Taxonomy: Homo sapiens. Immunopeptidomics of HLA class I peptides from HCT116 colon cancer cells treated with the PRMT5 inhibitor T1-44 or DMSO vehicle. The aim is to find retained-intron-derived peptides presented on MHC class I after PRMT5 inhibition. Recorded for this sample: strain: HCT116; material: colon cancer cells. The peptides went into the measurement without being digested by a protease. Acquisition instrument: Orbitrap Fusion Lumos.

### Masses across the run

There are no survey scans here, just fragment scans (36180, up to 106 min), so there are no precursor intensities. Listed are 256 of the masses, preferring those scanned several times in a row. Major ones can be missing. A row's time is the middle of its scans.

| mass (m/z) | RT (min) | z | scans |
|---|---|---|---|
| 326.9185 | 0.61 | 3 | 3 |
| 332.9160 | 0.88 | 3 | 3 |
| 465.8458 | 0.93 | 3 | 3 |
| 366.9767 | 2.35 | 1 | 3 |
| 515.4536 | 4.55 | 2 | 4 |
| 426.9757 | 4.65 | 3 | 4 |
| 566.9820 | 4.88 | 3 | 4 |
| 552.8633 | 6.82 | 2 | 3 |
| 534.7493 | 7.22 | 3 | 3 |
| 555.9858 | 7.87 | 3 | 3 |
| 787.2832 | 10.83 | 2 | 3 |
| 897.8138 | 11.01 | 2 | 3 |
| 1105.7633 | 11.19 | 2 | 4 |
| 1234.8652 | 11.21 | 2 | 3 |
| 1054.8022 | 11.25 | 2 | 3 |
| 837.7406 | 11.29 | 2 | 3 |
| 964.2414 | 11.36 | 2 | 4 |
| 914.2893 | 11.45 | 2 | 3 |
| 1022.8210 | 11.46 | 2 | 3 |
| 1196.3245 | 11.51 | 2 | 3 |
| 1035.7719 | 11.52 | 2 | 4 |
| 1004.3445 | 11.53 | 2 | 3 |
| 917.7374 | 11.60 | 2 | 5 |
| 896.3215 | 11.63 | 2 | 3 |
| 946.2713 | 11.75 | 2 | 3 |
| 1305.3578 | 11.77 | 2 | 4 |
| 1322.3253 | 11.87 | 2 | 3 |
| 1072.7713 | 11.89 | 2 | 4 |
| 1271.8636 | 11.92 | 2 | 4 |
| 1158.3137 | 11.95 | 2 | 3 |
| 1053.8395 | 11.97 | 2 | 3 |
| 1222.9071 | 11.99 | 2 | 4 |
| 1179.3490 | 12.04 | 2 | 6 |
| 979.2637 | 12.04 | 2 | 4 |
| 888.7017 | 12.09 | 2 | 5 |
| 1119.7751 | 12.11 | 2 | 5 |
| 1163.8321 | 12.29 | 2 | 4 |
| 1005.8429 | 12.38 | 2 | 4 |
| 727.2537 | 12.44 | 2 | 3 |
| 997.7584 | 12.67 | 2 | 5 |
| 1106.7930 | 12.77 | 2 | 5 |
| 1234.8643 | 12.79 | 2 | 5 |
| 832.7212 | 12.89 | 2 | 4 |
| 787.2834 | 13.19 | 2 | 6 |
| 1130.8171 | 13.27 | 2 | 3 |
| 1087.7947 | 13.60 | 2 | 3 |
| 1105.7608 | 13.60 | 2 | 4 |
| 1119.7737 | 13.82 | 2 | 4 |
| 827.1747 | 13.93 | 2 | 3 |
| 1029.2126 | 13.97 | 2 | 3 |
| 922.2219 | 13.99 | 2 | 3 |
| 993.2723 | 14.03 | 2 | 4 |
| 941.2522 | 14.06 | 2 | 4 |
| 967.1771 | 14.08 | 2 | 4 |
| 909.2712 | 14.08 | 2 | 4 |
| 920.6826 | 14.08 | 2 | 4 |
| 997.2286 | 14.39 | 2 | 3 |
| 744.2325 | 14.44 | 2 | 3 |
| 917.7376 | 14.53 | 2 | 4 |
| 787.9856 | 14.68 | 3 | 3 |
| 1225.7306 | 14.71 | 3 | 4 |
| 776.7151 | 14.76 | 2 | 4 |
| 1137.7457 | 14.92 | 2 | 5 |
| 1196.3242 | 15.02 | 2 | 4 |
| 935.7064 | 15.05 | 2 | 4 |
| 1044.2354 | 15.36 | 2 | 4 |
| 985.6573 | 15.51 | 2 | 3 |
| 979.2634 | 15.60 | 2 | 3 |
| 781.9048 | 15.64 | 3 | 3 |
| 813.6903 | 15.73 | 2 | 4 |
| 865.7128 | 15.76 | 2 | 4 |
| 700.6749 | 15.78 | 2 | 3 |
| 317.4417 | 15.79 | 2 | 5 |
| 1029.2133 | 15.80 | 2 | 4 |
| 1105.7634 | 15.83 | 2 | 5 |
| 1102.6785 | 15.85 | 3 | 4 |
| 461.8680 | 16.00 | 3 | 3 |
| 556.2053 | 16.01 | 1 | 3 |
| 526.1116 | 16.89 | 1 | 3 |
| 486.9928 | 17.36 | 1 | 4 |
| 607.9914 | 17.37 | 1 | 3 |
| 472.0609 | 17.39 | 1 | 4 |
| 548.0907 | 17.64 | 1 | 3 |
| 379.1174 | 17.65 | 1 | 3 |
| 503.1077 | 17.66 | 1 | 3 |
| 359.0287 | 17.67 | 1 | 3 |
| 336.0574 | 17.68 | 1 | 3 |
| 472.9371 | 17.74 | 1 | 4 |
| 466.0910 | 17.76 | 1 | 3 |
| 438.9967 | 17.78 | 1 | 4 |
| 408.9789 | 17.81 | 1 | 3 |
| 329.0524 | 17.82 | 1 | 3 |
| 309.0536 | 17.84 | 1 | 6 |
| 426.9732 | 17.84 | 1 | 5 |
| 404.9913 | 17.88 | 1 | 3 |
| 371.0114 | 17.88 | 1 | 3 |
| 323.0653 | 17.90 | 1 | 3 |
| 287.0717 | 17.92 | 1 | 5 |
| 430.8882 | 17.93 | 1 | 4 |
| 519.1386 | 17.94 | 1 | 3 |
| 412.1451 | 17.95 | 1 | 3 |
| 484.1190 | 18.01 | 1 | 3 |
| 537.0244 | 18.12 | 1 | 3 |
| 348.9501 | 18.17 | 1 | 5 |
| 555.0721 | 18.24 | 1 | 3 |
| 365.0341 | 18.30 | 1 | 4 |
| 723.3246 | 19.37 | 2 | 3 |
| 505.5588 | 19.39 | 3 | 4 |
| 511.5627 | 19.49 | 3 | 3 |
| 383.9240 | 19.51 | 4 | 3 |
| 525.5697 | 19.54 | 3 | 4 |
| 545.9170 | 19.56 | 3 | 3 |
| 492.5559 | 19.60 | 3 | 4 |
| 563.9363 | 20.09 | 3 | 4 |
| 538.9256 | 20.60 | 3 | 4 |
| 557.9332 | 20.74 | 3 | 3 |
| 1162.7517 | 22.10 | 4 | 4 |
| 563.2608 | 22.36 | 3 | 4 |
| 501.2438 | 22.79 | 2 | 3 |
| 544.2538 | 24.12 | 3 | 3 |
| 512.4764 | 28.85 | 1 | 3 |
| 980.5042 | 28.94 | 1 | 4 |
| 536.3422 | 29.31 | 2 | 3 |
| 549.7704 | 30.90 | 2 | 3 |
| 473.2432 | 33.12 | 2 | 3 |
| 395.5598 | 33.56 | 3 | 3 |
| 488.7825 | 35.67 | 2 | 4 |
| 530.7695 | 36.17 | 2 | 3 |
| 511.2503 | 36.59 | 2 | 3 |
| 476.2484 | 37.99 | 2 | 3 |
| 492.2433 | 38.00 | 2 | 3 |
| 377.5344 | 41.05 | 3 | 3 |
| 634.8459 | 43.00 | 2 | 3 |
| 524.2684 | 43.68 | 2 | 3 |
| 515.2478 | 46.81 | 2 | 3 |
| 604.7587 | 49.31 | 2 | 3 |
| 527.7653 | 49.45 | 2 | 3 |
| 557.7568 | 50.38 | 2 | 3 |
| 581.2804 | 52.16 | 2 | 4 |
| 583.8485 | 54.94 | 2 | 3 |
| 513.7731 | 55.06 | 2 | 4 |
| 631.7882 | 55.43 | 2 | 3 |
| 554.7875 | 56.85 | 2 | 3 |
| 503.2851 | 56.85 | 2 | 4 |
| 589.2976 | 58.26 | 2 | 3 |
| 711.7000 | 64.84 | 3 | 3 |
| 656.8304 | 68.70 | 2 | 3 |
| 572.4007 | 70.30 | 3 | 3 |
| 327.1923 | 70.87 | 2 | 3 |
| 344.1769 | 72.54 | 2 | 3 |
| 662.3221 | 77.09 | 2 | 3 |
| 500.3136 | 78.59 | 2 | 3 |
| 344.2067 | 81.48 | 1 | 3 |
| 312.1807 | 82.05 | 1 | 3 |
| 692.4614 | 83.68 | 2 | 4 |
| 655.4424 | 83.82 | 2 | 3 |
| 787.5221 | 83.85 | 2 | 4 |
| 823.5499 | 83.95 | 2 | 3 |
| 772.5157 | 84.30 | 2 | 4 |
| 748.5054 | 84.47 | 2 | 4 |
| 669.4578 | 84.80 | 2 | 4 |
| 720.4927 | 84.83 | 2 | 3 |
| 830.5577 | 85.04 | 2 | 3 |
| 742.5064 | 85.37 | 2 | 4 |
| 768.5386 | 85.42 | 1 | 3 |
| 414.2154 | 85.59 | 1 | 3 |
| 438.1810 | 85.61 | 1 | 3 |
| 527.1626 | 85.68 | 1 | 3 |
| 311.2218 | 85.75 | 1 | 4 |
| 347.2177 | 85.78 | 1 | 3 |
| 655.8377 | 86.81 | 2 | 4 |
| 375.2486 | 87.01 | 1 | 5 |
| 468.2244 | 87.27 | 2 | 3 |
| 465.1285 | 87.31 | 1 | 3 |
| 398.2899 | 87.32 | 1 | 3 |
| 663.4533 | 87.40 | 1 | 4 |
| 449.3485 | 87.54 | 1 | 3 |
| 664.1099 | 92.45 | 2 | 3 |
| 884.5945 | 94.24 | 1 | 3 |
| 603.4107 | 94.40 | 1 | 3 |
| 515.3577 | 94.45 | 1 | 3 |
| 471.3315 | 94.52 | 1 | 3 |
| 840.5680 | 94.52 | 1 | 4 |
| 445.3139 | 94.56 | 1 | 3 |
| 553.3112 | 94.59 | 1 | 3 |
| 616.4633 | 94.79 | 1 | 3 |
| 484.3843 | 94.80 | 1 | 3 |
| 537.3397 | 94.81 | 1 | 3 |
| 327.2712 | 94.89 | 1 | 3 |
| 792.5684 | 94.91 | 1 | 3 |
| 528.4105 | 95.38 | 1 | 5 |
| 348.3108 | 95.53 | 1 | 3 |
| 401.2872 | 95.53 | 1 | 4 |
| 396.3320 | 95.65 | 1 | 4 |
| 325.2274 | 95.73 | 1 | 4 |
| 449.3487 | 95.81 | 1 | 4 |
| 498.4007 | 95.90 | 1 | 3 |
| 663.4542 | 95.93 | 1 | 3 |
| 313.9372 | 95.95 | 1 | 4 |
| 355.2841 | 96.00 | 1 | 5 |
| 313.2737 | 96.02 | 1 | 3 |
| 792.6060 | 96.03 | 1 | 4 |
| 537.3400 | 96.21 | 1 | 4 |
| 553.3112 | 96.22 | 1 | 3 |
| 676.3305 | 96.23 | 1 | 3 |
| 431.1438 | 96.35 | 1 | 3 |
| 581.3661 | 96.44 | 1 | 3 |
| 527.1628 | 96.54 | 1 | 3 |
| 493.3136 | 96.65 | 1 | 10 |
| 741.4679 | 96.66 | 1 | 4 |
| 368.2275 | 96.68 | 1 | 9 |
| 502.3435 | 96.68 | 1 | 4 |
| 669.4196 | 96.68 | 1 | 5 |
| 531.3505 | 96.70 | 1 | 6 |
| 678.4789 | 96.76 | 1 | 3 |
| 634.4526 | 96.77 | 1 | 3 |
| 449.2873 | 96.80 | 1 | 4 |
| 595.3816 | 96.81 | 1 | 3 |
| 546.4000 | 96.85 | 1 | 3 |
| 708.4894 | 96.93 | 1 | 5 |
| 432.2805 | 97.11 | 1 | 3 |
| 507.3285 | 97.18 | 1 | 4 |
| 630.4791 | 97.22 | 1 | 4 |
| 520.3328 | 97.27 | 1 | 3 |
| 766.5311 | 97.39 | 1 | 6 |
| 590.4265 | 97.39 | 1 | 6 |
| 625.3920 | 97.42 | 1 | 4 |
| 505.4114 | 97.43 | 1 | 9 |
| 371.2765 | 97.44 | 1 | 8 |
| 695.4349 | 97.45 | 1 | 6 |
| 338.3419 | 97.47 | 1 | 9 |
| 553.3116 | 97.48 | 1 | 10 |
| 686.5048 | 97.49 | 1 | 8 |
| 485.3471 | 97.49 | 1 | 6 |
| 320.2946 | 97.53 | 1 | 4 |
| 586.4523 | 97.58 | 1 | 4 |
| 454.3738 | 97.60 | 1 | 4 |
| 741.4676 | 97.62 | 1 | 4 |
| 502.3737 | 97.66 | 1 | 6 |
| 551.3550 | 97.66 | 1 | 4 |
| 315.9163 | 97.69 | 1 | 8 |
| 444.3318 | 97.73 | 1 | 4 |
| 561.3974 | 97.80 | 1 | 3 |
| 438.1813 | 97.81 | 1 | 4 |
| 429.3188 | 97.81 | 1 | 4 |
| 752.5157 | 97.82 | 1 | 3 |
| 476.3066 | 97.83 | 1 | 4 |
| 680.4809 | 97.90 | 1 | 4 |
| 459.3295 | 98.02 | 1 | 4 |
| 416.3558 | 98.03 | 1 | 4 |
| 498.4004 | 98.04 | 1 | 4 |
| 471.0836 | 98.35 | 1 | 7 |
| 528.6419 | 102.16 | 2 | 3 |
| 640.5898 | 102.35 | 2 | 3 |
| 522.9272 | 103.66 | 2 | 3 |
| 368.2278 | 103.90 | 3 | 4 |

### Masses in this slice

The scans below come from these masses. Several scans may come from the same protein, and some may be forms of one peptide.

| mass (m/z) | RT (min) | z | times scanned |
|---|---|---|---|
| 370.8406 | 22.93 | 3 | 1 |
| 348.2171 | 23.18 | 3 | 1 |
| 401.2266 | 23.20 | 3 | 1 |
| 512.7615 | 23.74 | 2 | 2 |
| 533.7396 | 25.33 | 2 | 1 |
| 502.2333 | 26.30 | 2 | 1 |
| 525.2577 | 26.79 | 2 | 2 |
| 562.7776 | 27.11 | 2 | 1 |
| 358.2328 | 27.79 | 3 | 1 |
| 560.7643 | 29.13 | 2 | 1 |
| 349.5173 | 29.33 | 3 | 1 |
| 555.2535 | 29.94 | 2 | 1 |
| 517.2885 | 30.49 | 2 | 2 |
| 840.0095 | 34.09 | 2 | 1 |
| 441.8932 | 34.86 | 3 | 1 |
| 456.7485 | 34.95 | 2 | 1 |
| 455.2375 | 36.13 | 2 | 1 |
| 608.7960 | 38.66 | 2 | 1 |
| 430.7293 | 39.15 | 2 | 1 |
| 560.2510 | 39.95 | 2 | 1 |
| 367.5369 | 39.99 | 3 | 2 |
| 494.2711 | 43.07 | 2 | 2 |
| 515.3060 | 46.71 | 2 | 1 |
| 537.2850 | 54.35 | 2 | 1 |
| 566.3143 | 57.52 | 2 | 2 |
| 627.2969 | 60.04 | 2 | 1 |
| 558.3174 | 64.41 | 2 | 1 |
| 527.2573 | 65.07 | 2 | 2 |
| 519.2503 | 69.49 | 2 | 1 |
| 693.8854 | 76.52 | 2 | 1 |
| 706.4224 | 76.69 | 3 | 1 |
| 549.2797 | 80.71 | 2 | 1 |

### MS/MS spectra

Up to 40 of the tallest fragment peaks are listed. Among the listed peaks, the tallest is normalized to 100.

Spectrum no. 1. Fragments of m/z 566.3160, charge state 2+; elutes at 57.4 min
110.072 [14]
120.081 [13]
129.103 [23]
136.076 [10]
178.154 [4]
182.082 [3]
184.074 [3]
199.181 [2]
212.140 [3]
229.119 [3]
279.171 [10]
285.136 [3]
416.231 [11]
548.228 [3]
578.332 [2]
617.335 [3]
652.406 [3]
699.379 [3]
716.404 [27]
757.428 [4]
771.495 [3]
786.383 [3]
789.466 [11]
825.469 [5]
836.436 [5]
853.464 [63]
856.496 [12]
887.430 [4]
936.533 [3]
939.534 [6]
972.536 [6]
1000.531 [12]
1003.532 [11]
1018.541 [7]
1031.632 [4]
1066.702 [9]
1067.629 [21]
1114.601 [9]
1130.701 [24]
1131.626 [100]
Top candidate: KM[Oxidation]VELVHFL
Conf.: 0.99
Close rivals: none in contention
From: Melanoma-associated antigen 2 (MAGEA2, P43356)
Peaks accounted for:
* 110.07 = imm(H)
* 120.08 = imm(F)
* 212.14 = b2-CH4SO
* 279.17 = y2
* 416.23 = y3
* 617.34 = b5
* 652.41 = b6-CH4SO
* 699.38 = b6-NH3
* 716.40 = b6
* 757.43 = y6
* 789.47 = b7-CH4SO
* 825.47 = a7
* 836.44 = b7-NH3
* 853.46 = b7
* 856.50 = y7
* 936.53 = b8-CH4SO
* 939.53 = y8-CH4SO
* 972.54 = a8
* 1000.53 = b8
* 1003.53 = y8
* 1131.63 = precursor

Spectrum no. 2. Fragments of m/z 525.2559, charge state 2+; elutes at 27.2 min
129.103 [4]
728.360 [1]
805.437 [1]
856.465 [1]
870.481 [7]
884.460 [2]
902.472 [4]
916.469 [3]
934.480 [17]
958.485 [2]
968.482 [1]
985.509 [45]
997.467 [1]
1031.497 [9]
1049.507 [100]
Top candidate: DEREVVRM[Oxidation]
Conf.: 0.90
Close rivals: none in contention
From: DNA-directed RNA polymerase, mitochondrial (POLRMT, O00411)
Peaks accounted for:
* 728.36 = b6
* 805.44 = y6
* 856.47 = a7
* 870.48 = y7-CH4SO
* 884.46 = b7
* 916.47 = y7-H2O
* 934.48 = y7
* 1049.51 = precursor

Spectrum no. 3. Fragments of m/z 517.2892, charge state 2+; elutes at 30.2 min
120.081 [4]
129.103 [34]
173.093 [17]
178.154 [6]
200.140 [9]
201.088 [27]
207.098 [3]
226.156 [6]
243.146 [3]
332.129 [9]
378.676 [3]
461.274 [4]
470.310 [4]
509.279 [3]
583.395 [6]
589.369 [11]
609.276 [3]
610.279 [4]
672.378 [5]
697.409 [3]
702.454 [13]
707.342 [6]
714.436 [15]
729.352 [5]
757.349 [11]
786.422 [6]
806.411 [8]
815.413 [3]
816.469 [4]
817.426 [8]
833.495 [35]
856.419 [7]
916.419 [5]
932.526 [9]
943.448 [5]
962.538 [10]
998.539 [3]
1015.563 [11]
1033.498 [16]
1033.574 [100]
Top candidate: AEMLKVNKT
Conf.: 0.99
Close rivals: none in contention
From: Tropomodulin-3 (TMOD3, Q9NYL9)
Peaks accounted for:
* 173.09 = a2
* 201.09 = b2
* 332.13 = b3
* 461.27 = y4
* 470.31 = KVNK internal
* 589.37 = y5
* 672.38 = b6
* 702.45 = y6
* 786.42 = b7
* 816.47 = y7-NH3
* 833.50 = y7
* 962.54 = y8
* 1033.57 = precursor

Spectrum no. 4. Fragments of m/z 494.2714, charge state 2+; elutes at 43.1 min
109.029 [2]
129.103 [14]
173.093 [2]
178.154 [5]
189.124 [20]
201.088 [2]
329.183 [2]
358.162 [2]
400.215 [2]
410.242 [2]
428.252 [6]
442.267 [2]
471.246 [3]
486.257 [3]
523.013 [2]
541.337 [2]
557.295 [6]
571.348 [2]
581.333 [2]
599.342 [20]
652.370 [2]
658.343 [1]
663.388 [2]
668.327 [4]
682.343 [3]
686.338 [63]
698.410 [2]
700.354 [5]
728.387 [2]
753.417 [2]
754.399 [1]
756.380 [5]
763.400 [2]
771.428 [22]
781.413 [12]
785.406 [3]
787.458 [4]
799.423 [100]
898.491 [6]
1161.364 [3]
Top candidate: AEKVEEIVA
Conf.: 0.99
Close rivals: none in contention
From: Ubiquitin conjugation factor E4 B (UBE4B, O95155)
Peaks accounted for:
* 173.09 = a2
* 189.12 = y2
* 201.09 = b2
* 329.18 = b3
* 358.16 = VEE internal
* 400.22 = b7^2
* 410.24 = b4-H2O
* 428.25 = b4
* 471.25 = VEEI internal
* 486.26 = EKVE internal
* 557.30 = b5
* 658.34 = a6
* 668.33 = b6-H2O
* 686.34 = b6
* 771.43 = a7
* 781.41 = b7-H2O
* 787.46 = y7
* 799.42 = b7
* 898.49 = b8

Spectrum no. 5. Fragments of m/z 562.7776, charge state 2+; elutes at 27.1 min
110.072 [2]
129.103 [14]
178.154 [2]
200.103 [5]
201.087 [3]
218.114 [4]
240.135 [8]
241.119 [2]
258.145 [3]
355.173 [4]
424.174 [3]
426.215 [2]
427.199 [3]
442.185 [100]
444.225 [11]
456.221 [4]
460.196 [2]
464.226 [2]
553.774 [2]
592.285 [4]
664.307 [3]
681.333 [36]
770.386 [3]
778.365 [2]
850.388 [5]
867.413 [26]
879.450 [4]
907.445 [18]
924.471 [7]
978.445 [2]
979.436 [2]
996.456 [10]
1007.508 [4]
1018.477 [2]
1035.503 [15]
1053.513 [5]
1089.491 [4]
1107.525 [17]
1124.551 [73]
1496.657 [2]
Top candidate: KEWPQTHQA
Conf.: 0.99
Close rivals: none in contention
From: Acylglycerol kinase, mitochondrial (AGK, Q53H12)
Peaks accounted for:
* 110.07 = imm(H)
* 200.10 = y2-H2O
* 201.09 = y2-NH3
* 218.11 = y2
* 240.14 = b2-H2O
* 241.12 = b2-NH3
* 258.15 = b2
* 355.17 = y3
* 426.22 = b3-H2O
* 427.20 = b3-NH3
* 444.23 = b3
* 456.22 = y4
* 464.23 = PQTH internal
* 553.77 = precursor-H2O^2
* 592.29 = PQTHQ internal
* 664.31 = y6-NH3
* 681.33 = y6
* 770.39 = b6
* 850.39 = y7-NH3
* 867.41 = y7
* 879.45 = a7
* 907.45 = b7
* 978.45 = y8-H2O
* 979.44 = y8-NH3
* 996.46 = y8
* 1007.51 = a8
* 1018.48 = b8-NH3
* 1035.50 = b8
* 1124.55 = precursor

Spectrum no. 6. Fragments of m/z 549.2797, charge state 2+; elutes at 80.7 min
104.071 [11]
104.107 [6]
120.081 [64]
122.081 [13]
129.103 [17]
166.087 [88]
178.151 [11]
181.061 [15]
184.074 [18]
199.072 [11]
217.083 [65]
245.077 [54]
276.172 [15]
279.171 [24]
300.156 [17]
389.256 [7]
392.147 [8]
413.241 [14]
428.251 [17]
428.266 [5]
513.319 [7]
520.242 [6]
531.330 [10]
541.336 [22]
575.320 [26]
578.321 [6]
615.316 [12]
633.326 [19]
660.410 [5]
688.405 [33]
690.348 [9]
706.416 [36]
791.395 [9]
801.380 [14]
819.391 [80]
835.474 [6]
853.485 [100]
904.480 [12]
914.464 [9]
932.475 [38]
Top candidate: DEFKIGELF
Conf.: 0.99
Close rivals: none in contention
From: DNA-dependent protein kinase catalytic subunit (PRKDC, P78527)
Peaks accounted for:
* 120.08 = imm(F)
* 166.09 = y1
* 217.08 = a2
* 245.08 = b2
* 276.17 = FK internal
* 279.17 = y2
* 300.16 = IGE internal
* 389.26 = FKI internal
* 392.15 = b3
* 413.24 = IGEL internal
* 428.25 = KIGE internal
* 520.24 = b4
* 578.32 = y5
* 615.32 = b5-H2O
* 633.33 = b5
* 688.41 = y6-H2O
* 690.35 = b6
* 706.42 = y6
* 791.40 = a7
* 801.38 = b7-H2O
* 819.39 = b7
* 835.47 = y7-H2O
* 853.49 = y7
* 904.48 = a8
* 914.46 = b8-H2O
* 932.48 = b8

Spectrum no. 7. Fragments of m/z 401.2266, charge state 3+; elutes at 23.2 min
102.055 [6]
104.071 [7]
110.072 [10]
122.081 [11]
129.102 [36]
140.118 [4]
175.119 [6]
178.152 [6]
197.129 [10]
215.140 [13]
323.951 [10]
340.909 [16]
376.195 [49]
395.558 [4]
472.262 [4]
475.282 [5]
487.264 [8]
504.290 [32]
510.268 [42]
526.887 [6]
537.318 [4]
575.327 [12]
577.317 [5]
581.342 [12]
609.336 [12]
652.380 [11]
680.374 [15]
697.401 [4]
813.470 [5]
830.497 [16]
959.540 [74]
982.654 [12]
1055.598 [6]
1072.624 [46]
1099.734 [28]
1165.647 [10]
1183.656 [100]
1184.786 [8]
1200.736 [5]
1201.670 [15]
Top candidate: ELERVAKSNR
Conf.: 0.99
Close rivals: none in contention
From: Small ribosomal subunit protein uS7 (RPS5, P46782)
Peaks accounted for:
* 102.06 = a1
* 175.12 = y1
* 215.14 = a2
* 376.20 = y3
* 487.26 = y4-NH3
* 504.29 = y4
* 510.27 = b4-H2O
* 575.33 = y5
* 609.34 = b5-H2O
* 680.37 = b6-H2O
* 813.47 = y7-NH3
* 830.50 = y7
* 959.54 = y8
* 1055.60 = y9-NH3
* 1072.62 = y9
* 1201.67 = precursor

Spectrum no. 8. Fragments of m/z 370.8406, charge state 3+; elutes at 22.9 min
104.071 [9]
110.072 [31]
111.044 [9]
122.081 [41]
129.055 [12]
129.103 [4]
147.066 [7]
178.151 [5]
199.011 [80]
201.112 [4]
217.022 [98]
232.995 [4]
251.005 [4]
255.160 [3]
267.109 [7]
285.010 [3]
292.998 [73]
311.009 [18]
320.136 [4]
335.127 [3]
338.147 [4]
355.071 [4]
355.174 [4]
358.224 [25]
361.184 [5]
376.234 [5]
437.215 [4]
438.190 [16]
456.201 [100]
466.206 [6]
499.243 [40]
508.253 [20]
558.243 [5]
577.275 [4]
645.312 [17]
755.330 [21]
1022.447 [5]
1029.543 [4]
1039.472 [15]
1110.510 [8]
Top candidate: HEAQHFRDA
Conf.: 0.90
Close rivals: none in contention
From: Zinc finger protein Rlf (RLF, Q13129)
Peaks accounted for:
* 110.07 = imm(H)
* 267.11 = b2
* 320.14 = b3-H2O
* 338.15 = b3
* 361.18 = y3
* 466.21 = b4
* 508.25 = y4
* 645.31 = y5
* 1110.51 = precursor

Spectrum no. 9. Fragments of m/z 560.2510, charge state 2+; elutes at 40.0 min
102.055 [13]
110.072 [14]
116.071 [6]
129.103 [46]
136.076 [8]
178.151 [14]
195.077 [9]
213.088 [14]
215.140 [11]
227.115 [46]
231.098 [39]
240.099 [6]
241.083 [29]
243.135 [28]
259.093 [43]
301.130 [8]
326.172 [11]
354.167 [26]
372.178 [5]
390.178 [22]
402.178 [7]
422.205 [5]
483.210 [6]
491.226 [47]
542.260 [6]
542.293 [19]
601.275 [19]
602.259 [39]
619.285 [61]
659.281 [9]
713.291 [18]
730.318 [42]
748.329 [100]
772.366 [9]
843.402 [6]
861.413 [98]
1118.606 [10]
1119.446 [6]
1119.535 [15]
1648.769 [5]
Top candidate: EELEQTYHA
Conf.: 0.99
Close rivals: none in contention
From: Lamin-B1 (LMNB1, P20700)
Peaks accounted for:
* 102.06 = a1
* 110.07 = imm(H)
* 136.08 = imm(Y)
* 215.14 = EL-CO internal
* 227.12 = y2
* 231.10 = a2
* 241.08 = b2-H2O
* 243.14 = EL internal
* 259.09 = b2
* 301.13 = YH internal
* 354.17 = b3-H2O
* 372.18 = b3
* 390.18 = y3
* 402.18 = TYH internal
* 422.21 = y7-H2O^2
* 483.21 = b4-H2O
* 491.23 = y4
* 601.28 = y5-H2O
* 602.26 = y5-NH3
* 619.29 = y5
* 748.33 = y6
* 843.40 = y7-H2O
* 861.41 = y7

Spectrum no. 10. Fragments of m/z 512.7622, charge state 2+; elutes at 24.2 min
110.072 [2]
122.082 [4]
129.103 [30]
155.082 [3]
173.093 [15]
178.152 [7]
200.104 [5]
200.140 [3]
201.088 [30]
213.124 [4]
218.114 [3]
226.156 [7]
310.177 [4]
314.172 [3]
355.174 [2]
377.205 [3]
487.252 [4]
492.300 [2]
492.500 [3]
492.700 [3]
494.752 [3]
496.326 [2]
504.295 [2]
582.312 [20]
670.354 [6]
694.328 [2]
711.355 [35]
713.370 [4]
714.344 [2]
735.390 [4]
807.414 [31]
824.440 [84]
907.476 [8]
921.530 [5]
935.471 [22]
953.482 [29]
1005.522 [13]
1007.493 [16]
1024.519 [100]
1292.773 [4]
Top candidate: AELEARHQA
Conf.: 0.99
Close rivals: none in contention
From: Pericentrin (PCNT, O95613)
Peaks accounted for:
* 110.07 = imm(H)
* 173.09 = a2
* 200.10 = y2-H2O
* 201.09 = b2
* 218.11 = y2
* 314.17 = b3
* 355.17 = y3
* 582.31 = y5
* 670.35 = b6
* 694.33 = y6-NH3
* 711.36 = y6
* 807.41 = b7
* 824.44 = y7
* 907.48 = a8
* 935.47 = b8
* 953.48 = y8
* 1024.52 = precursor

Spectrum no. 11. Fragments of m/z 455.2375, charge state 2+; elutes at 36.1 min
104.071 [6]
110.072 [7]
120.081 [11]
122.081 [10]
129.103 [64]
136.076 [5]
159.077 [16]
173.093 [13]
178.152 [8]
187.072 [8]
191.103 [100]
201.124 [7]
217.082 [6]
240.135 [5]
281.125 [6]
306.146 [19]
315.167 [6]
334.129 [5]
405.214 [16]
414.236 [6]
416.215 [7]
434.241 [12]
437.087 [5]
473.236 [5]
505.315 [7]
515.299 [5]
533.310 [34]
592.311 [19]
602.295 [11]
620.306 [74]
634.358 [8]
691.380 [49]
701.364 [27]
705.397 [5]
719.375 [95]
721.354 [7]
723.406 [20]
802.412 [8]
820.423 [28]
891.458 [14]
Top candidate: GEKTGFVTA
Conf.: 0.99
Close rivals: none in contention
From: Serine/threonine-protein phosphatase 2A regulatory subunit B'' subunit alpha (PPP2R3A, Q06190)
Peaks accounted for:
* 120.08 = imm(F)
* 159.08 = a2
* 173.09 = y2-H2O
* 187.07 = b2
* 191.10 = y2
* 201.12 = VT internal
* 306.15 = TGF internal
* 315.17 = b3
* 405.21 = TGFV internal
* 416.22 = b4
* 434.24 = KTGF internal
* 473.24 = b5
* 592.31 = a6
* 602.30 = b6-H2O
* 620.31 = b6
* 691.38 = a7
* 701.36 = b7-H2O
* 705.40 = y7-H2O
* 719.38 = b7
* 723.41 = y7
* 802.41 = b8-H2O
* 820.42 = b8

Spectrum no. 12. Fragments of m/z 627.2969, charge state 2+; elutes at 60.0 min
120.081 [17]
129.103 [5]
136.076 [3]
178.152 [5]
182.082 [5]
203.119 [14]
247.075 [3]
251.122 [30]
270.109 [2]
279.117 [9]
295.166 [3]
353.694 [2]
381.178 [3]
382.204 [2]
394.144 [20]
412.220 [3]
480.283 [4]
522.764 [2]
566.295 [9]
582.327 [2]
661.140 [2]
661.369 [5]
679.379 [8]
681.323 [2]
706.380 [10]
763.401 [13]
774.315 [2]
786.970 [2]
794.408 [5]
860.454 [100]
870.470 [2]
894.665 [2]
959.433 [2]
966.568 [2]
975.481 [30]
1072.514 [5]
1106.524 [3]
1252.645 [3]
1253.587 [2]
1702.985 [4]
Top candidate: FMDPGPEGKLY
Conf.: 0.99
Close rivals: none in contention
From: Phosphorylase b kinase regulatory subunit alpha, skeletal muscle isoform (PHKA1, P46020)
Peaks accounted for:
* 120.08 = imm(F)
* 136.08 = imm(Y)
* 182.08 = y1
* 247.08 = MD internal
* 251.12 = a2
* 270.11 = DPG internal
* 279.12 = b2
* 295.17 = y2
* 353.69 = y6^2
* 381.18 = PGPE internal
* 382.20 = y7^2
* 394.14 = b3
* 412.22 = PEGK internal
* 480.28 = y4
* 566.30 = PGPEGK internal
* 706.38 = y6
* 763.40 = y7
* 774.32 = b7
* 860.45 = y8
* 959.43 = b9
* 975.48 = y9
* 1072.51 = b10
* 1106.52 = y10
* 1253.59 = precursor

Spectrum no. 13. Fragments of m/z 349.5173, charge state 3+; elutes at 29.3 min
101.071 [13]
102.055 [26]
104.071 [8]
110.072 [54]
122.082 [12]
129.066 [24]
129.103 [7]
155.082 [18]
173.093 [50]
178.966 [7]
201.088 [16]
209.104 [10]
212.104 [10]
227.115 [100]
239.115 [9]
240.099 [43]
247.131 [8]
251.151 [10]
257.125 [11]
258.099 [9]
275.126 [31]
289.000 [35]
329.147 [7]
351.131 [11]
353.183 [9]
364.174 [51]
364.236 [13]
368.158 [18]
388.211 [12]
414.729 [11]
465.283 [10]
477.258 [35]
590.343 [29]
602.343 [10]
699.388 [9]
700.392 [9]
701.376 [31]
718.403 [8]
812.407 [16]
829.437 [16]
Top candidate: AEQQLLHHA
Conf.: 0.99
Close rivals: none in contention
From: Oxysterol-binding protein-related protein 1 (OSBPL1A, Q9BXW6)
Peaks accounted for:
* 101.07 = imm(Q)
* 102.06 = imm(E)
* 110.07 = imm(H)
* 173.09 = a2
* 201.09 = b2
* 209.10 = y2-H2O
* 227.12 = y2
* 247.13 = HH-CO internal
* 251.15 = LH internal
* 257.13 = QQ internal
* 275.13 = HH internal
* 329.15 = b3
* 364.17 = y3
* 364.24 = LLH internal
* 388.21 = LHH internal
* 477.26 = y4
* 590.34 = y5
* 701.38 = y6-NH3
* 718.40 = y6
* 829.44 = y7-NH3

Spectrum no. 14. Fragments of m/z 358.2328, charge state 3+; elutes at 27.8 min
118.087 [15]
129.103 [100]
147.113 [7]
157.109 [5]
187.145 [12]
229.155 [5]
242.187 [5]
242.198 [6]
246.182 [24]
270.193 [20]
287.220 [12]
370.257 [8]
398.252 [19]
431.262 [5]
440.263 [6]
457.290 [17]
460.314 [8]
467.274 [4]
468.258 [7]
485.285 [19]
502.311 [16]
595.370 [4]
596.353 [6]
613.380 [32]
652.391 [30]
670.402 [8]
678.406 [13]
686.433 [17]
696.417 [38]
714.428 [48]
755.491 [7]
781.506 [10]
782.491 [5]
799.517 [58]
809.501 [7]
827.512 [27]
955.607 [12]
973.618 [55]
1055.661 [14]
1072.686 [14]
Top candidate: RLQSKTIKV
Conf.: 0.99
Close rivals: none in contention
From: ELAV-like protein 1 (ELAVL1, Q15717)
Peaks accounted for:
* 118.09 = y1
* 229.16 = y2-NH3
* 242.19 = IK internal
* 242.20 = a2
* 246.18 = y2
* 270.19 = b2
* 370.26 = a3
* 398.25 = b3
* 457.29 = a4
* 460.31 = y4
* 467.27 = b4-H2O
* 468.26 = b4-NH3
* 485.29 = b4
* 595.37 = b5-H2O
* 596.35 = b5-NH3
* 613.38 = b5
* 686.43 = a6
* 696.42 = b6-H2O
* 714.43 = b6
* 799.52 = a7
* 809.50 = b7-H2O
* 827.51 = b7
* 955.61 = b8
* 1072.69 = precursor

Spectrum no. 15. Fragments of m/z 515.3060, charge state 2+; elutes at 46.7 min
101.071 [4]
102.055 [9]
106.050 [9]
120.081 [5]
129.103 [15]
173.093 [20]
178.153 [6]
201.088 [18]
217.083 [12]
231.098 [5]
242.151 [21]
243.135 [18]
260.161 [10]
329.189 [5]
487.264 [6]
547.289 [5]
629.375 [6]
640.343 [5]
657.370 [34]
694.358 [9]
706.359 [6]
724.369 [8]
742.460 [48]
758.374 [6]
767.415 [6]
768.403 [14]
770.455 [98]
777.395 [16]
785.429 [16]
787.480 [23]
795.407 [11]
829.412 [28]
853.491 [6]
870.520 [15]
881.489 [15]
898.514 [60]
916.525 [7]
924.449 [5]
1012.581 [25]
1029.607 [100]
Top candidate: KRSDGLLQL
Conf.: 0.85
Close rivals: none in contention
From: Pleckstrin homology-like domain family A member 1 (PHLDA1, Q8WV24)
Peaks accounted for:
* 101.07 = imm(Q)
* 242.15 = y2-H2O
* 243.14 = y2-NH3
* 260.16 = y2
* 329.19 = b6^2
* 487.26 = b4
* 629.38 = a6
* 640.34 = b6-NH3
* 657.37 = b6
* 742.46 = a7
* 770.46 = b7
* 870.52 = a8
* 881.49 = b8-NH3
* 898.51 = b8
* 1029.61 = precursor
Likely also present: AEAKFFTES/2 at m/z 515.25, with y1 106.05, b2 201.09, b5 547.29, b6 694.36, y6 758.37, b7 795.41, y7 829.41, b8 924.45

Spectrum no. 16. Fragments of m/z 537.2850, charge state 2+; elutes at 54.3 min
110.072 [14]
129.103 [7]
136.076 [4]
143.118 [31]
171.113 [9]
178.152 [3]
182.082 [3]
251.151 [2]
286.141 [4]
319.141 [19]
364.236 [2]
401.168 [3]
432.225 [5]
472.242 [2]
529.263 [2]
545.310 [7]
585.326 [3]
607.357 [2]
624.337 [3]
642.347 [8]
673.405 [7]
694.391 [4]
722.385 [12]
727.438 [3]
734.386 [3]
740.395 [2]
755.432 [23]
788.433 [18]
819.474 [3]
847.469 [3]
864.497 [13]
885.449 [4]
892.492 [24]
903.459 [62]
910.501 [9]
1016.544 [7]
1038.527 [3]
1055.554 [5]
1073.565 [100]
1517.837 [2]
Top candidate: GLDDKLLHY
Conf.: 0.99
Close rivals: none in contention
From: Swi5-dependent recombination DNA repair protein 1 homolog (SFR1, Q86XK3)
Peaks accounted for:
* 110.07 = imm(H)
* 136.08 = imm(Y)
* 143.12 = a2
* 171.11 = b2
* 182.08 = y1
* 251.15 = LH internal
* 286.14 = b3
* 319.14 = y2
* 364.24 = LLH internal
* 401.17 = b4
* 432.23 = y3
* 472.24 = LDDK internal
* 529.26 = b5
* 545.31 = y4
* 624.34 = b6-H2O
* 642.35 = b6
* 673.41 = y5
* 727.44 = a7
* 755.43 = b7
* 788.43 = y6
* 864.50 = a8
* 885.45 = y7-H2O
* 892.49 = b8
* 903.46 = y7
* 1016.54 = y8
* 1073.57 = precursor

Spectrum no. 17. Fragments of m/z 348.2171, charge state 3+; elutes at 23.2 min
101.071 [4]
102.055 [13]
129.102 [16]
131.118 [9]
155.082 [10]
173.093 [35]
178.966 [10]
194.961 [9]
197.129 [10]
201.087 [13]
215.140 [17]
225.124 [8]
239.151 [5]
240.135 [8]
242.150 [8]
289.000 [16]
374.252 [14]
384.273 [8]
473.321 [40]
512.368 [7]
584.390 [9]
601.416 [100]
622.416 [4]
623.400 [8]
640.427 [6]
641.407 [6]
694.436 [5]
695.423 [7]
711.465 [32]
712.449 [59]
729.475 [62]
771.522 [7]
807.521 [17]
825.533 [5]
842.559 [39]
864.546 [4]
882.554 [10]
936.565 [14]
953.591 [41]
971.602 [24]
Top candidate: AELQKVRKA
Conf.: 0.99
Close rivals: none in contention
From: Eukaryotic translation initiation factor 3 subunit A (EIF3A, Q14152)
Peaks accounted for:
* 101.07 = imm(Q)
* 102.06 = imm(E)
* 173.09 = a2
* 201.09 = b2
* 242.15 = LQ internal
* 374.25 = y3
* 384.27 = KVR internal
* 473.32 = y4
* 512.37 = KVRK internal
* 584.39 = y5-NH3
* 601.42 = y5
* 712.45 = y6-NH3
* 729.48 = y6
* 825.53 = y7-NH3
* 842.56 = y7
* 936.57 = b8-NH3
* 953.59 = b8
* 971.60 = y8

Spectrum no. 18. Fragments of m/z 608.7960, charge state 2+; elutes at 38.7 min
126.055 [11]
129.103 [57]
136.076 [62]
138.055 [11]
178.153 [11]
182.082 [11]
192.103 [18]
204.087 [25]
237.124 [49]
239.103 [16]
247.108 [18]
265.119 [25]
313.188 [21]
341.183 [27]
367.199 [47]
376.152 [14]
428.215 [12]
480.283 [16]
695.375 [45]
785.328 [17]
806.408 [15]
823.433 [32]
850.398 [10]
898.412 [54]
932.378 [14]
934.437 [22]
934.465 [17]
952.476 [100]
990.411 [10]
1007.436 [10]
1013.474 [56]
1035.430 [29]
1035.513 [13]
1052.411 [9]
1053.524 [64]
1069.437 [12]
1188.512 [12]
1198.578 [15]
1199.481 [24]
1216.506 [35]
Top candidate: YTEQSQIKGY
Conf.: 0.99
Close rivals: none in contention
From: Gamma-secretase subunit PEN-2 (PSENEN, Q9NZ42)
Peaks accounted for:
* 136.08 = imm(Y)
* 182.08 = y1
* 237.12 = a2
* 239.10 = y2
* 247.11 = b2-H2O
* 265.12 = b2
* 367.20 = y3
* 376.15 = b3-H2O
* 480.28 = y4
* 695.38 = y6
* 806.41 = y7-NH3
* 823.43 = y7
* 850.40 = b7
* 934.47 = y8-H2O
* 952.48 = y8
* 1035.51 = b9
* 1053.52 = y9

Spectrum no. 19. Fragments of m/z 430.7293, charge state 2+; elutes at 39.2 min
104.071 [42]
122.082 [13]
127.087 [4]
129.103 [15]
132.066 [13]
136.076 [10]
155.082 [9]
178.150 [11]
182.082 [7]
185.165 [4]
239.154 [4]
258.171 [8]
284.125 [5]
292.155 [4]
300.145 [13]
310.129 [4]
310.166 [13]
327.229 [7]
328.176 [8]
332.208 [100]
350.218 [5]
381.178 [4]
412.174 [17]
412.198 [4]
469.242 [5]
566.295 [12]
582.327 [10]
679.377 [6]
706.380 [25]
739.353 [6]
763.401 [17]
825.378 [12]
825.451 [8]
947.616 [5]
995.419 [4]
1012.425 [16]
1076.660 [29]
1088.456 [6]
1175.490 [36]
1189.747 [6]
Compared with scan 12, this peptide measures about 393.14 Da lighter. The peaks in common include scan 12's y1, y6 and y7. Shifted by that mass: that scan's b7 to 381.18 (b4 here), b9 to 566.30 (b6 here), b10 to 679.38 (b7 here).
Top candidate: PGPEGKLY
Conf.: 0.99
Close rivals: none in contention
From: Phosphorylase b kinase regulatory subunit alpha, skeletal muscle isoform (PHKA1, P46020)
Peaks accounted for:
* 127.09 = a2
* 136.08 = imm(Y)
* 155.08 = b2
* 182.08 = y1
* 381.18 = b4
* 566.30 = b6
* 679.38 = b7
* 706.38 = y6
* 763.40 = y7

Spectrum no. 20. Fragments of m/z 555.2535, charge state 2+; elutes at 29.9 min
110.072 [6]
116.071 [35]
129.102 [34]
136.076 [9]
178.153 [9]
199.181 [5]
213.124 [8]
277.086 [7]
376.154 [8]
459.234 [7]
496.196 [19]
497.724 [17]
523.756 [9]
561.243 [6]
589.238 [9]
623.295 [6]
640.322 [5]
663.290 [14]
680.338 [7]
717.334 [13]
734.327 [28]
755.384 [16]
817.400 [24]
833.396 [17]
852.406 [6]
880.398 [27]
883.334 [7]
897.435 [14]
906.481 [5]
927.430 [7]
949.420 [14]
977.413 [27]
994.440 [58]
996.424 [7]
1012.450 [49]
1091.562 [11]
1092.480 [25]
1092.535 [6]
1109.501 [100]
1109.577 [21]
Top candidate: [Gln->pyro-Glu]-QENPHKYNP
Conf.: 0.99
Close rivals: none in contention
From: Zinc finger protein 354B (ZNF354B, Q96LW1)
Peaks accounted for:
* 110.07 = imm(H)
* 116.07 = y1
* 136.08 = imm(Y)
* 376.15 = y3-NH3
* 497.72 = b8^2
* 561.24 = a5
* 589.24 = b5
* 640.32 = PHKYN internal
* 717.33 = b6
* 755.38 = y6
* 852.41 = y7-NH3
* 880.40 = b7
* 977.41 = b8-NH3
* 994.44 = b8
* 1109.50 = precursor

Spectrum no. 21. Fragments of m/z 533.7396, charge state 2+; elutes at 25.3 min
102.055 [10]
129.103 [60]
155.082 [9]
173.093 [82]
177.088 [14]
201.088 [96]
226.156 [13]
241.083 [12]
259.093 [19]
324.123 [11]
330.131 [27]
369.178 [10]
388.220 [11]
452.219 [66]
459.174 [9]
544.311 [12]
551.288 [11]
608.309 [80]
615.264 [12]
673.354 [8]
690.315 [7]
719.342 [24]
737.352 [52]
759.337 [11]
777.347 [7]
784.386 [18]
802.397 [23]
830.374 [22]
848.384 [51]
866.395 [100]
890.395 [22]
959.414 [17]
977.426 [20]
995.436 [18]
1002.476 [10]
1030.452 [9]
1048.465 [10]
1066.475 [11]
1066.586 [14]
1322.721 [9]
Top candidate: AEEEGVKM[Oxidation]SA
Conf.: 0.99
Close rivals: none in contention
From: Zinc finger protein 518A (ZNF518A, Q6AHZ1)
Peaks accounted for:
* 102.06 = imm(E)
* 173.09 = a2
* 177.09 = y2
* 201.09 = b2
* 241.08 = EE-H2O internal
* 259.09 = EE internal
* 324.12 = y3
* 330.13 = b3
* 369.18 = y7^2
* 388.22 = y4-CH4SO
* 452.22 = y4
* 459.17 = b4
* 544.31 = y6-CH4SO
* 551.29 = y5
* 608.31 = y6
* 615.26 = b6
* 673.35 = y7-CH4SO
* 719.34 = y7-H2O
* 737.35 = y7
* 802.40 = y8-CH4SO
* 848.38 = y8-H2O
* 866.40 = y8
* 890.40 = b8
* 959.41 = b9-H2O
* 977.43 = b9
* 995.44 = y9
* 1066.48 = precursor

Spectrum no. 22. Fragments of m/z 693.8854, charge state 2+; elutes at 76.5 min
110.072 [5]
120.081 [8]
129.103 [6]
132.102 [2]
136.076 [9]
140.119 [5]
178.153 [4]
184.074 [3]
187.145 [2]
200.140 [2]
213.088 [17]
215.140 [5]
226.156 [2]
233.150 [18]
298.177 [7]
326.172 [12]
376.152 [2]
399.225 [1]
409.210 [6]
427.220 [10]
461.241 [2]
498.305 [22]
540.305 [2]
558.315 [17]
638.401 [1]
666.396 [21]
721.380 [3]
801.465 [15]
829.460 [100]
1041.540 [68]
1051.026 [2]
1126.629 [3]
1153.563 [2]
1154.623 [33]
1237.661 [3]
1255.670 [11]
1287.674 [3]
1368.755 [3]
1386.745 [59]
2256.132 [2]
Top candidate: RILDPAYPDITL
Conf.: 0.99
Close rivals: none in contention
From: Ubiquitin conjugation factor E4 B (UBE4B, O95155)
Peaks accounted for:
* 132.10 = y1
* 136.08 = imm(Y)
* 213.09 = DP internal
* 215.14 = y2-H2O
* 233.15 = y2
* 326.17 = LDP internal
* 376.15 = YPD internal
* 427.22 = PDIT internal
* 498.31 = b4
* 540.31 = y5-H2O
* 558.32 = y5
* 638.40 = a6
* 666.40 = b6
* 721.38 = y6
* 801.47 = a7
* 829.46 = b7
* 1041.54 = b9
* 1126.63 = a10
* 1154.62 = b10
* 1237.66 = b11-H2O
* 1255.67 = b11

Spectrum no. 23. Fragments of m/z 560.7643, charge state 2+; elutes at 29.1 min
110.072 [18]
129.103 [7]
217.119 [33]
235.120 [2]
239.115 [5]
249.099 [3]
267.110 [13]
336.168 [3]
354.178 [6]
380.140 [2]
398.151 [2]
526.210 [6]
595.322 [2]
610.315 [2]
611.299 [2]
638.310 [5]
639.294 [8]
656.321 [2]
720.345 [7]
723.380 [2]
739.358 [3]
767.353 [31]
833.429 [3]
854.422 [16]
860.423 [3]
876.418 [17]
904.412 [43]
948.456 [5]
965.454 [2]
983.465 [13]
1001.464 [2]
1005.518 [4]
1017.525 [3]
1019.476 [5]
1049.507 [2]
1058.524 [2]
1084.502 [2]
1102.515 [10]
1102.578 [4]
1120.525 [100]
Top candidate: HEMQIQHPT
Conf.: 0.99
Close rivals: none in contention
From: T-complex protein 1 subunit zeta (CCT6A, P40227)
Peaks accounted for:
* 110.07 = imm(H)
* 217.12 = y2
* 235.12 = HP internal
* 239.12 = a2
* 249.10 = b2-H2O
* 267.11 = b2
* 336.17 = y3-H2O
* 354.18 = y3
* 380.14 = b3-H2O
* 398.15 = b3
* 526.21 = b4
* 595.32 = y5
* 611.30 = a5
* 639.29 = b5
* 723.38 = y6
* 739.36 = a6
* 767.35 = b6
* 854.42 = y7
* 876.42 = a7
* 904.41 = b7
* 965.45 = y8-H2O
* 983.47 = y8
* 1001.46 = b8
* 1120.53 = precursor

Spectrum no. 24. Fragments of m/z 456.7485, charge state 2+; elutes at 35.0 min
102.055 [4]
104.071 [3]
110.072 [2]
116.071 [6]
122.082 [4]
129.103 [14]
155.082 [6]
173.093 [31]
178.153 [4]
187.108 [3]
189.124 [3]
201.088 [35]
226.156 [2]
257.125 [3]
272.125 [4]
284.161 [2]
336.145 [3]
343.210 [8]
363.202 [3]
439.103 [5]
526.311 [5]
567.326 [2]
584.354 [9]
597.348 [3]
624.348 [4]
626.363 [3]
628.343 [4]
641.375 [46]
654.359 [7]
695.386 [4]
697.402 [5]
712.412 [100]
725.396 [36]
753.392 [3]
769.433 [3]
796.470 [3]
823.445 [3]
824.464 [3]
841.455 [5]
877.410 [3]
Top candidate: AEAGPRKSP
Conf.: 0.99
Close rivals: none in contention
From: Pericentrin (PCNT, O95613)
Peaks accounted for:
* 102.06 = imm(E)
* 116.07 = y1
* 155.08 = GP internal
* 173.09 = a2
* 201.09 = b2
* 272.13 = b3
* 567.33 = y5-NH3
* 584.35 = y5
* 624.35 = y6-NH3
* 641.38 = y6
* 695.39 = y7-NH3
* 712.41 = y7
* 823.45 = y8-H2O
* 841.46 = y8

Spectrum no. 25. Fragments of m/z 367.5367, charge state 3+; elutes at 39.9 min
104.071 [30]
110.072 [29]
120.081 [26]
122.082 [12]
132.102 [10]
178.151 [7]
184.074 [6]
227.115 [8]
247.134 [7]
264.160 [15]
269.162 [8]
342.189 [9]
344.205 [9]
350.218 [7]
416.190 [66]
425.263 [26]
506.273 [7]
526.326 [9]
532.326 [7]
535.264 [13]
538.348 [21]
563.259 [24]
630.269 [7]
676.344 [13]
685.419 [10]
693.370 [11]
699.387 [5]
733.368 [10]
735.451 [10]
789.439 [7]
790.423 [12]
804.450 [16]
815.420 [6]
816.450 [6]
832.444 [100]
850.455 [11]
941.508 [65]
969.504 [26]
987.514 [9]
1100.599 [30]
Top candidate: SRGDFLRHL
Conf.: 0.99
Close rivals: none in contention
From: TRAF family member-associated NF-kappa-B activator (TANK, Q92844)
Peaks accounted for:
* 110.07 = imm(H)
* 120.08 = imm(F)
* 132.10 = y1
* 227.12 = b2-NH3
* 269.16 = y2
* 416.19 = b4
* 425.26 = y3
* 535.26 = a5
* 538.35 = y4
* 563.26 = b5
* 676.34 = b6
* 685.42 = y5
* 804.45 = a7
* 815.42 = b7-NH3
* 832.44 = b7
* 941.51 = a8
* 969.50 = b8
* 1100.60 = precursor

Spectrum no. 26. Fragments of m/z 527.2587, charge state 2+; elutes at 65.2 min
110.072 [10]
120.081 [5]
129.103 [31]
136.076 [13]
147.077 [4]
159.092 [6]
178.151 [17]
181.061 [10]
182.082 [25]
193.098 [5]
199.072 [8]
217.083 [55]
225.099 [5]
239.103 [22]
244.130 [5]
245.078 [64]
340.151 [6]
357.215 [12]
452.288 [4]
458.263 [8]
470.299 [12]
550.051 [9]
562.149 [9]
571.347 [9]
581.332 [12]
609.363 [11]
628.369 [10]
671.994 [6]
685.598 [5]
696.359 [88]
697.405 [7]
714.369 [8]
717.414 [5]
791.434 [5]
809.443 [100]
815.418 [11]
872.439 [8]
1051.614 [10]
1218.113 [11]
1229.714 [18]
Top candidate: DEIDKLTGY
Conf.: 0.99
Close rivals: none in contention
From: Dual 3',5'-cyclic-AMP and -GMP phosphodiesterase 11A (PDE11A, Q9HCR9)
Peaks accounted for:
* 136.08 = imm(Y)
* 182.08 = y1
* 217.08 = a2
* 239.10 = y2
* 244.13 = DK internal
* 245.08 = b2
* 340.15 = y3
* 357.22 = IDK internal
* 458.26 = DKLT internal
* 470.30 = IDKL internal
* 581.33 = y5
* 696.36 = y6
* 714.37 = b6
* 791.43 = y7-H2O
* 809.44 = y7
* 815.42 = b7
* 872.44 = b8

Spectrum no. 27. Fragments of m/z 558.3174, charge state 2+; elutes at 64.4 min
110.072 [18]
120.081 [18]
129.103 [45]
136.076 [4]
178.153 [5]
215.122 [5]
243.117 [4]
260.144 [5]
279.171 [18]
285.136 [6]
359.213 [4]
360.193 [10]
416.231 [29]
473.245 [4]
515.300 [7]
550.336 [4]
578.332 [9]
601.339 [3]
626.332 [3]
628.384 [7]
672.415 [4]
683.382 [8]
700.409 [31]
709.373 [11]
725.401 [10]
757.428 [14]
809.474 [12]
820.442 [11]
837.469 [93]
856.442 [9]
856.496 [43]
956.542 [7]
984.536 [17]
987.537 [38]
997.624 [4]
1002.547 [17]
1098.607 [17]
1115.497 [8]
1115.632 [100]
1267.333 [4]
Relative to scan 1, this peptide measures about 16.00 Da lighter. Recurring here: that scan's y2, y3, y6 and y7. Moved by the same mass: that scan's b5 to 601.34, b6 to 700.41, b7 to 837.47, b8 to 984.54, y8 to 987.54.
Top candidate: KMVELVHFL
Conf.: 0.99
Close rivals: none in contention
From: Melanoma-associated antigen 2 (MAGEA2, P43356)
Peaks accounted for:
* 110.07 = imm(H)
* 120.08 = imm(F)
* 243.12 = b2-NH3
* 260.14 = b2
* 279.17 = y2
* 285.14 = HF internal
* 359.21 = b3
* 416.23 = y3
* 473.25 = MVEL internal
* 515.30 = y4
* 601.34 = b5
* 628.38 = y5
* 672.42 = a6
* 683.38 = b6-NH3
* 700.41 = b6
* 757.43 = y6
* 809.47 = a7
* 820.44 = b7-NH3
* 837.47 = b7
* 856.50 = y7
* 956.54 = a8
* 984.54 = b8
* 987.54 = y8
* 1115.63 = precursor

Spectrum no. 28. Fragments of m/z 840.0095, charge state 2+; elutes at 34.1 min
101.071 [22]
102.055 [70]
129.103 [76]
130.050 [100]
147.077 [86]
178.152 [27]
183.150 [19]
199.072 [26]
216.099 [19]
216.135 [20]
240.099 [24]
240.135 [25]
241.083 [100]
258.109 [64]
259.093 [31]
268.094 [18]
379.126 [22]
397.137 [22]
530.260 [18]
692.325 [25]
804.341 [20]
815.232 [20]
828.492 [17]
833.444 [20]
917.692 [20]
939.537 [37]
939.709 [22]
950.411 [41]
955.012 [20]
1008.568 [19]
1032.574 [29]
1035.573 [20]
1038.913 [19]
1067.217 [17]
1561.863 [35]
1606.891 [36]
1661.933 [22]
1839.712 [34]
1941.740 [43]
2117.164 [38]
Top candidate: unidentified

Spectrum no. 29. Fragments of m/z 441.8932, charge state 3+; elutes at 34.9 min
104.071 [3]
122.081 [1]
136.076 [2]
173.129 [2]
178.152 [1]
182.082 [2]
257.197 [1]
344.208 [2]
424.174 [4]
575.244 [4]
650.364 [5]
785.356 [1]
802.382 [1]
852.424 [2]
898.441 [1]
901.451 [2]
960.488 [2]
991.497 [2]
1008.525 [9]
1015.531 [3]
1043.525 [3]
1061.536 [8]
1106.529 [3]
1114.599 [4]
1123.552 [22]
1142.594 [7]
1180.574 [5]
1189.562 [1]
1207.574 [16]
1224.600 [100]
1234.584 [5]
Top candidate: VTDRSDARLQY
Conf.: 0.99
Close rivals: none in contention
From: Gamma-secretase subunit APH-1A (APH1A, Q96BI3)
Peaks accounted for:
* 136.08 = imm(Y)
* 173.13 = a2
* 182.08 = y1
* 650.36 = y5
* 852.42 = y7
* 901.45 = b8
* 991.50 = y8-NH3
* 1008.53 = y8
* 1106.53 = y9-NH3
* 1114.60 = a10
* 1123.55 = y9
* 1142.59 = b10
* 1207.57 = y10-NH3
* 1224.60 = y10

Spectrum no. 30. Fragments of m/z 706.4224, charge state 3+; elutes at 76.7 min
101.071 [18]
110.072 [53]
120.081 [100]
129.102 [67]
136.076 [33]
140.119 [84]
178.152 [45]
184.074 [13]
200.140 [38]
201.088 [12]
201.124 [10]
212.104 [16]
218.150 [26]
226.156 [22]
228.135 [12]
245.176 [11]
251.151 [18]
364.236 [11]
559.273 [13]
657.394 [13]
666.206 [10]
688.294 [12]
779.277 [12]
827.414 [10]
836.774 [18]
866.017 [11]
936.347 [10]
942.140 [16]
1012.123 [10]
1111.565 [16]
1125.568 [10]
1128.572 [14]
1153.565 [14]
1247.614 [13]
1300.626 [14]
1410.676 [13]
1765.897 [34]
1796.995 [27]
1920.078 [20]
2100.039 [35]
Top candidate: unknown

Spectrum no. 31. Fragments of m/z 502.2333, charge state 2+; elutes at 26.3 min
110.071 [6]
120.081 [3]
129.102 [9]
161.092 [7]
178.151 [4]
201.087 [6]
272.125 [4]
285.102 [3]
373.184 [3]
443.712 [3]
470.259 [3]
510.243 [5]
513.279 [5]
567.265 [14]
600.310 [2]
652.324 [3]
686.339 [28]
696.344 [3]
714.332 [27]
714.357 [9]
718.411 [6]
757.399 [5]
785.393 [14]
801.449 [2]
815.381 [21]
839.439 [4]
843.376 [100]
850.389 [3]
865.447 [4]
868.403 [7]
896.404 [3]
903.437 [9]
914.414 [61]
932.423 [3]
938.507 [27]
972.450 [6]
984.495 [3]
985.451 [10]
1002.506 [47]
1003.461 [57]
Top candidate: SERHGFEAA
Conf.: 0.99
Close rivals: none in contention
From: Myosin-10 (MYH10, P35580)
Peaks accounted for:
* 110.07 = imm(H)
* 120.08 = imm(F)
* 161.09 = y2
* 201.09 = EA internal
* 272.13 = y3-H2O
* 373.18 = b3
* 510.24 = b4
* 567.27 = b5
* 686.34 = a6
* 714.33 = b6
* 815.38 = a7
* 843.38 = b7
* 896.40 = b8-H2O
* 914.41 = b8
* 1003.46 = precursor

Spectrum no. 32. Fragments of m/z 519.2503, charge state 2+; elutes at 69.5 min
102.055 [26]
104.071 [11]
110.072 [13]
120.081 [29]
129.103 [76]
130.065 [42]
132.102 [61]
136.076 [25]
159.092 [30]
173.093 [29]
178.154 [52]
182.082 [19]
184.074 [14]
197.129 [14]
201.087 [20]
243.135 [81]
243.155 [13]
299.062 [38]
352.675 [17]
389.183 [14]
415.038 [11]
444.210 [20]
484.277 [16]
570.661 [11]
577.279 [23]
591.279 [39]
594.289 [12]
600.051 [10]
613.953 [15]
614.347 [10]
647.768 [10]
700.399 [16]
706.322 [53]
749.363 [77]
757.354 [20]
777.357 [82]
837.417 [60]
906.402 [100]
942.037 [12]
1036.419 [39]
Top candidate: AEKDFWEL
Conf.: 0.98
Close rivals: none in contention
From: DNA-dependent protein kinase catalytic subunit (PRKDC, P78527)
Peaks accounted for:
* 102.06 = imm(E)
* 120.08 = imm(F)
* 132.10 = y1
* 159.09 = imm(W)
* 173.09 = a2
* 201.09 = b2
* 243.14 = y2-H2O
* 389.18 = b6^2
* 444.21 = b4
* 577.28 = KDFW internal
* 591.28 = b5
* 594.29 = y4
* 749.36 = a6
* 777.36 = b6
* 837.42 = y6
* 906.40 = b7

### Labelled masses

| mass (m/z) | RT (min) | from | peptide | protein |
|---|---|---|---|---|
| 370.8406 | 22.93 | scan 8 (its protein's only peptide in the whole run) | HEAQHFRDA | RLF (rests on one peptide) |
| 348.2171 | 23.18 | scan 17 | AELQKVRKA | EIF3A |
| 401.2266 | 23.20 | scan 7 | ELERVAKSNR | RPS5 |
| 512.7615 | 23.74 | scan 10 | AELEARHQA | PCNT |
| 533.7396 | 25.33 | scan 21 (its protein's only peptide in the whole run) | AEEEGVKM[Oxidation]SA | ZNF518A (rests on one peptide) |
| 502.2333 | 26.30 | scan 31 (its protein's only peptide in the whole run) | SERHGFEAA | MYH10 (rests on one peptide) |
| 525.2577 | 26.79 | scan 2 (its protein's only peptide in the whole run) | DEREVVRM[Oxidation] | POLRMT (rests on one peptide) |
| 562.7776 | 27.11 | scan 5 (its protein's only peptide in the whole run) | KEWPQTHQA | AGK (rests on one peptide) |
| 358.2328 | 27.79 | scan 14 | RLQSKTIKV | ELAVL1 |
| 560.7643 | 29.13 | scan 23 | HEMQIQHPT | CCT6A |
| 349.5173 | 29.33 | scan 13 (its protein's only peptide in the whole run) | AEQQLLHHA | OSBPL1A (rests on one peptide) |
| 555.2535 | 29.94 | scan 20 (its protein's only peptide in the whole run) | [Gln->pyro-Glu]-QENPHKYNP | ZNF354B (rests on one peptide) |
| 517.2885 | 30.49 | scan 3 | AEMLKVNKT | TMOD3 |
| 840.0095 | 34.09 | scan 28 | unknown | - |
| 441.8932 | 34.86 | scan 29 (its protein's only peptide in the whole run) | VTDRSDARLQY | APH1A (rests on one peptide) |
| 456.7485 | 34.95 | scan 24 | AEAGPRKSP | PCNT |
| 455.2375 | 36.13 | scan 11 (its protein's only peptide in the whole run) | GEKTGFVTA | PPP2R3A (rests on one peptide) |
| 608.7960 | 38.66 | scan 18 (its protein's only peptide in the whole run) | YTEQSQIKGY | PSENEN (rests on one peptide) |
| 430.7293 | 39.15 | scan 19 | PGPEGKLY | PHKA1 |
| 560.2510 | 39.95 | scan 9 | EELEQTYHA | LMNB1 |
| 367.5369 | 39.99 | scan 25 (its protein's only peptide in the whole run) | SRGDFLRHL | TANK (rests on one peptide) |
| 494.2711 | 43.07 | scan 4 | AEKVEEIVA | UBE4B |
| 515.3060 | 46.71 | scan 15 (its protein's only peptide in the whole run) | KRSDGLLQL | PHLDA1 (rests on one peptide) |
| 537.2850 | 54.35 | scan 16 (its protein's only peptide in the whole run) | GLDDKLLHY | SFR1 (rests on one peptide) |
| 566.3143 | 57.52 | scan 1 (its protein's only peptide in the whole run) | KM[Oxidation]VELVHFL | MAGEA2 (rests on one peptide) |
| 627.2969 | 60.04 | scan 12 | FMDPGPEGKLY | PHKA1 |
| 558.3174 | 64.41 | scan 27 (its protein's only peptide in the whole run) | KMVELVHFL | MAGEA2 (rests on one peptide) |
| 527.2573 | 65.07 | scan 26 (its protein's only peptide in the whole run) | DEIDKLTGY | PDE11A (rests on one peptide) |
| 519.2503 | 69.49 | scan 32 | AEKDFWEL | PRKDC |
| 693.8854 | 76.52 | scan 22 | RILDPAYPDITL | UBE4B |
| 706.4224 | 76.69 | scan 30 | unknown | - |
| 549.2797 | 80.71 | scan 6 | DEFKIGELF | PRKDC |

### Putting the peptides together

- Scans 4 and 22: 2 peptides of Ubiquitin conjugation factor E4 B (UBE4B, O95155). These scans cover residues 856-867 and 1208-1216 of its 1302 residues.
- Scans 6 and 32: 2 peptides of DNA-dependent protein kinase catalytic subunit (PRKDC, P78527). These scans cover residues 145-153 and 2989-2996 of its 4128 residues.
- Scans 10 and 24: 2 peptides of Pericentrin (PCNT, O95613). These scans cover residues 917-925 and 2207-2215 of its 3336 residues.
- Scans 12 and 19: 2 peptides of Phosphorylase b kinase regulatory subunit alpha, skeletal muscle isoform (PHKA1, P46020). These scans cover residues 618-628 of its 1223 residues.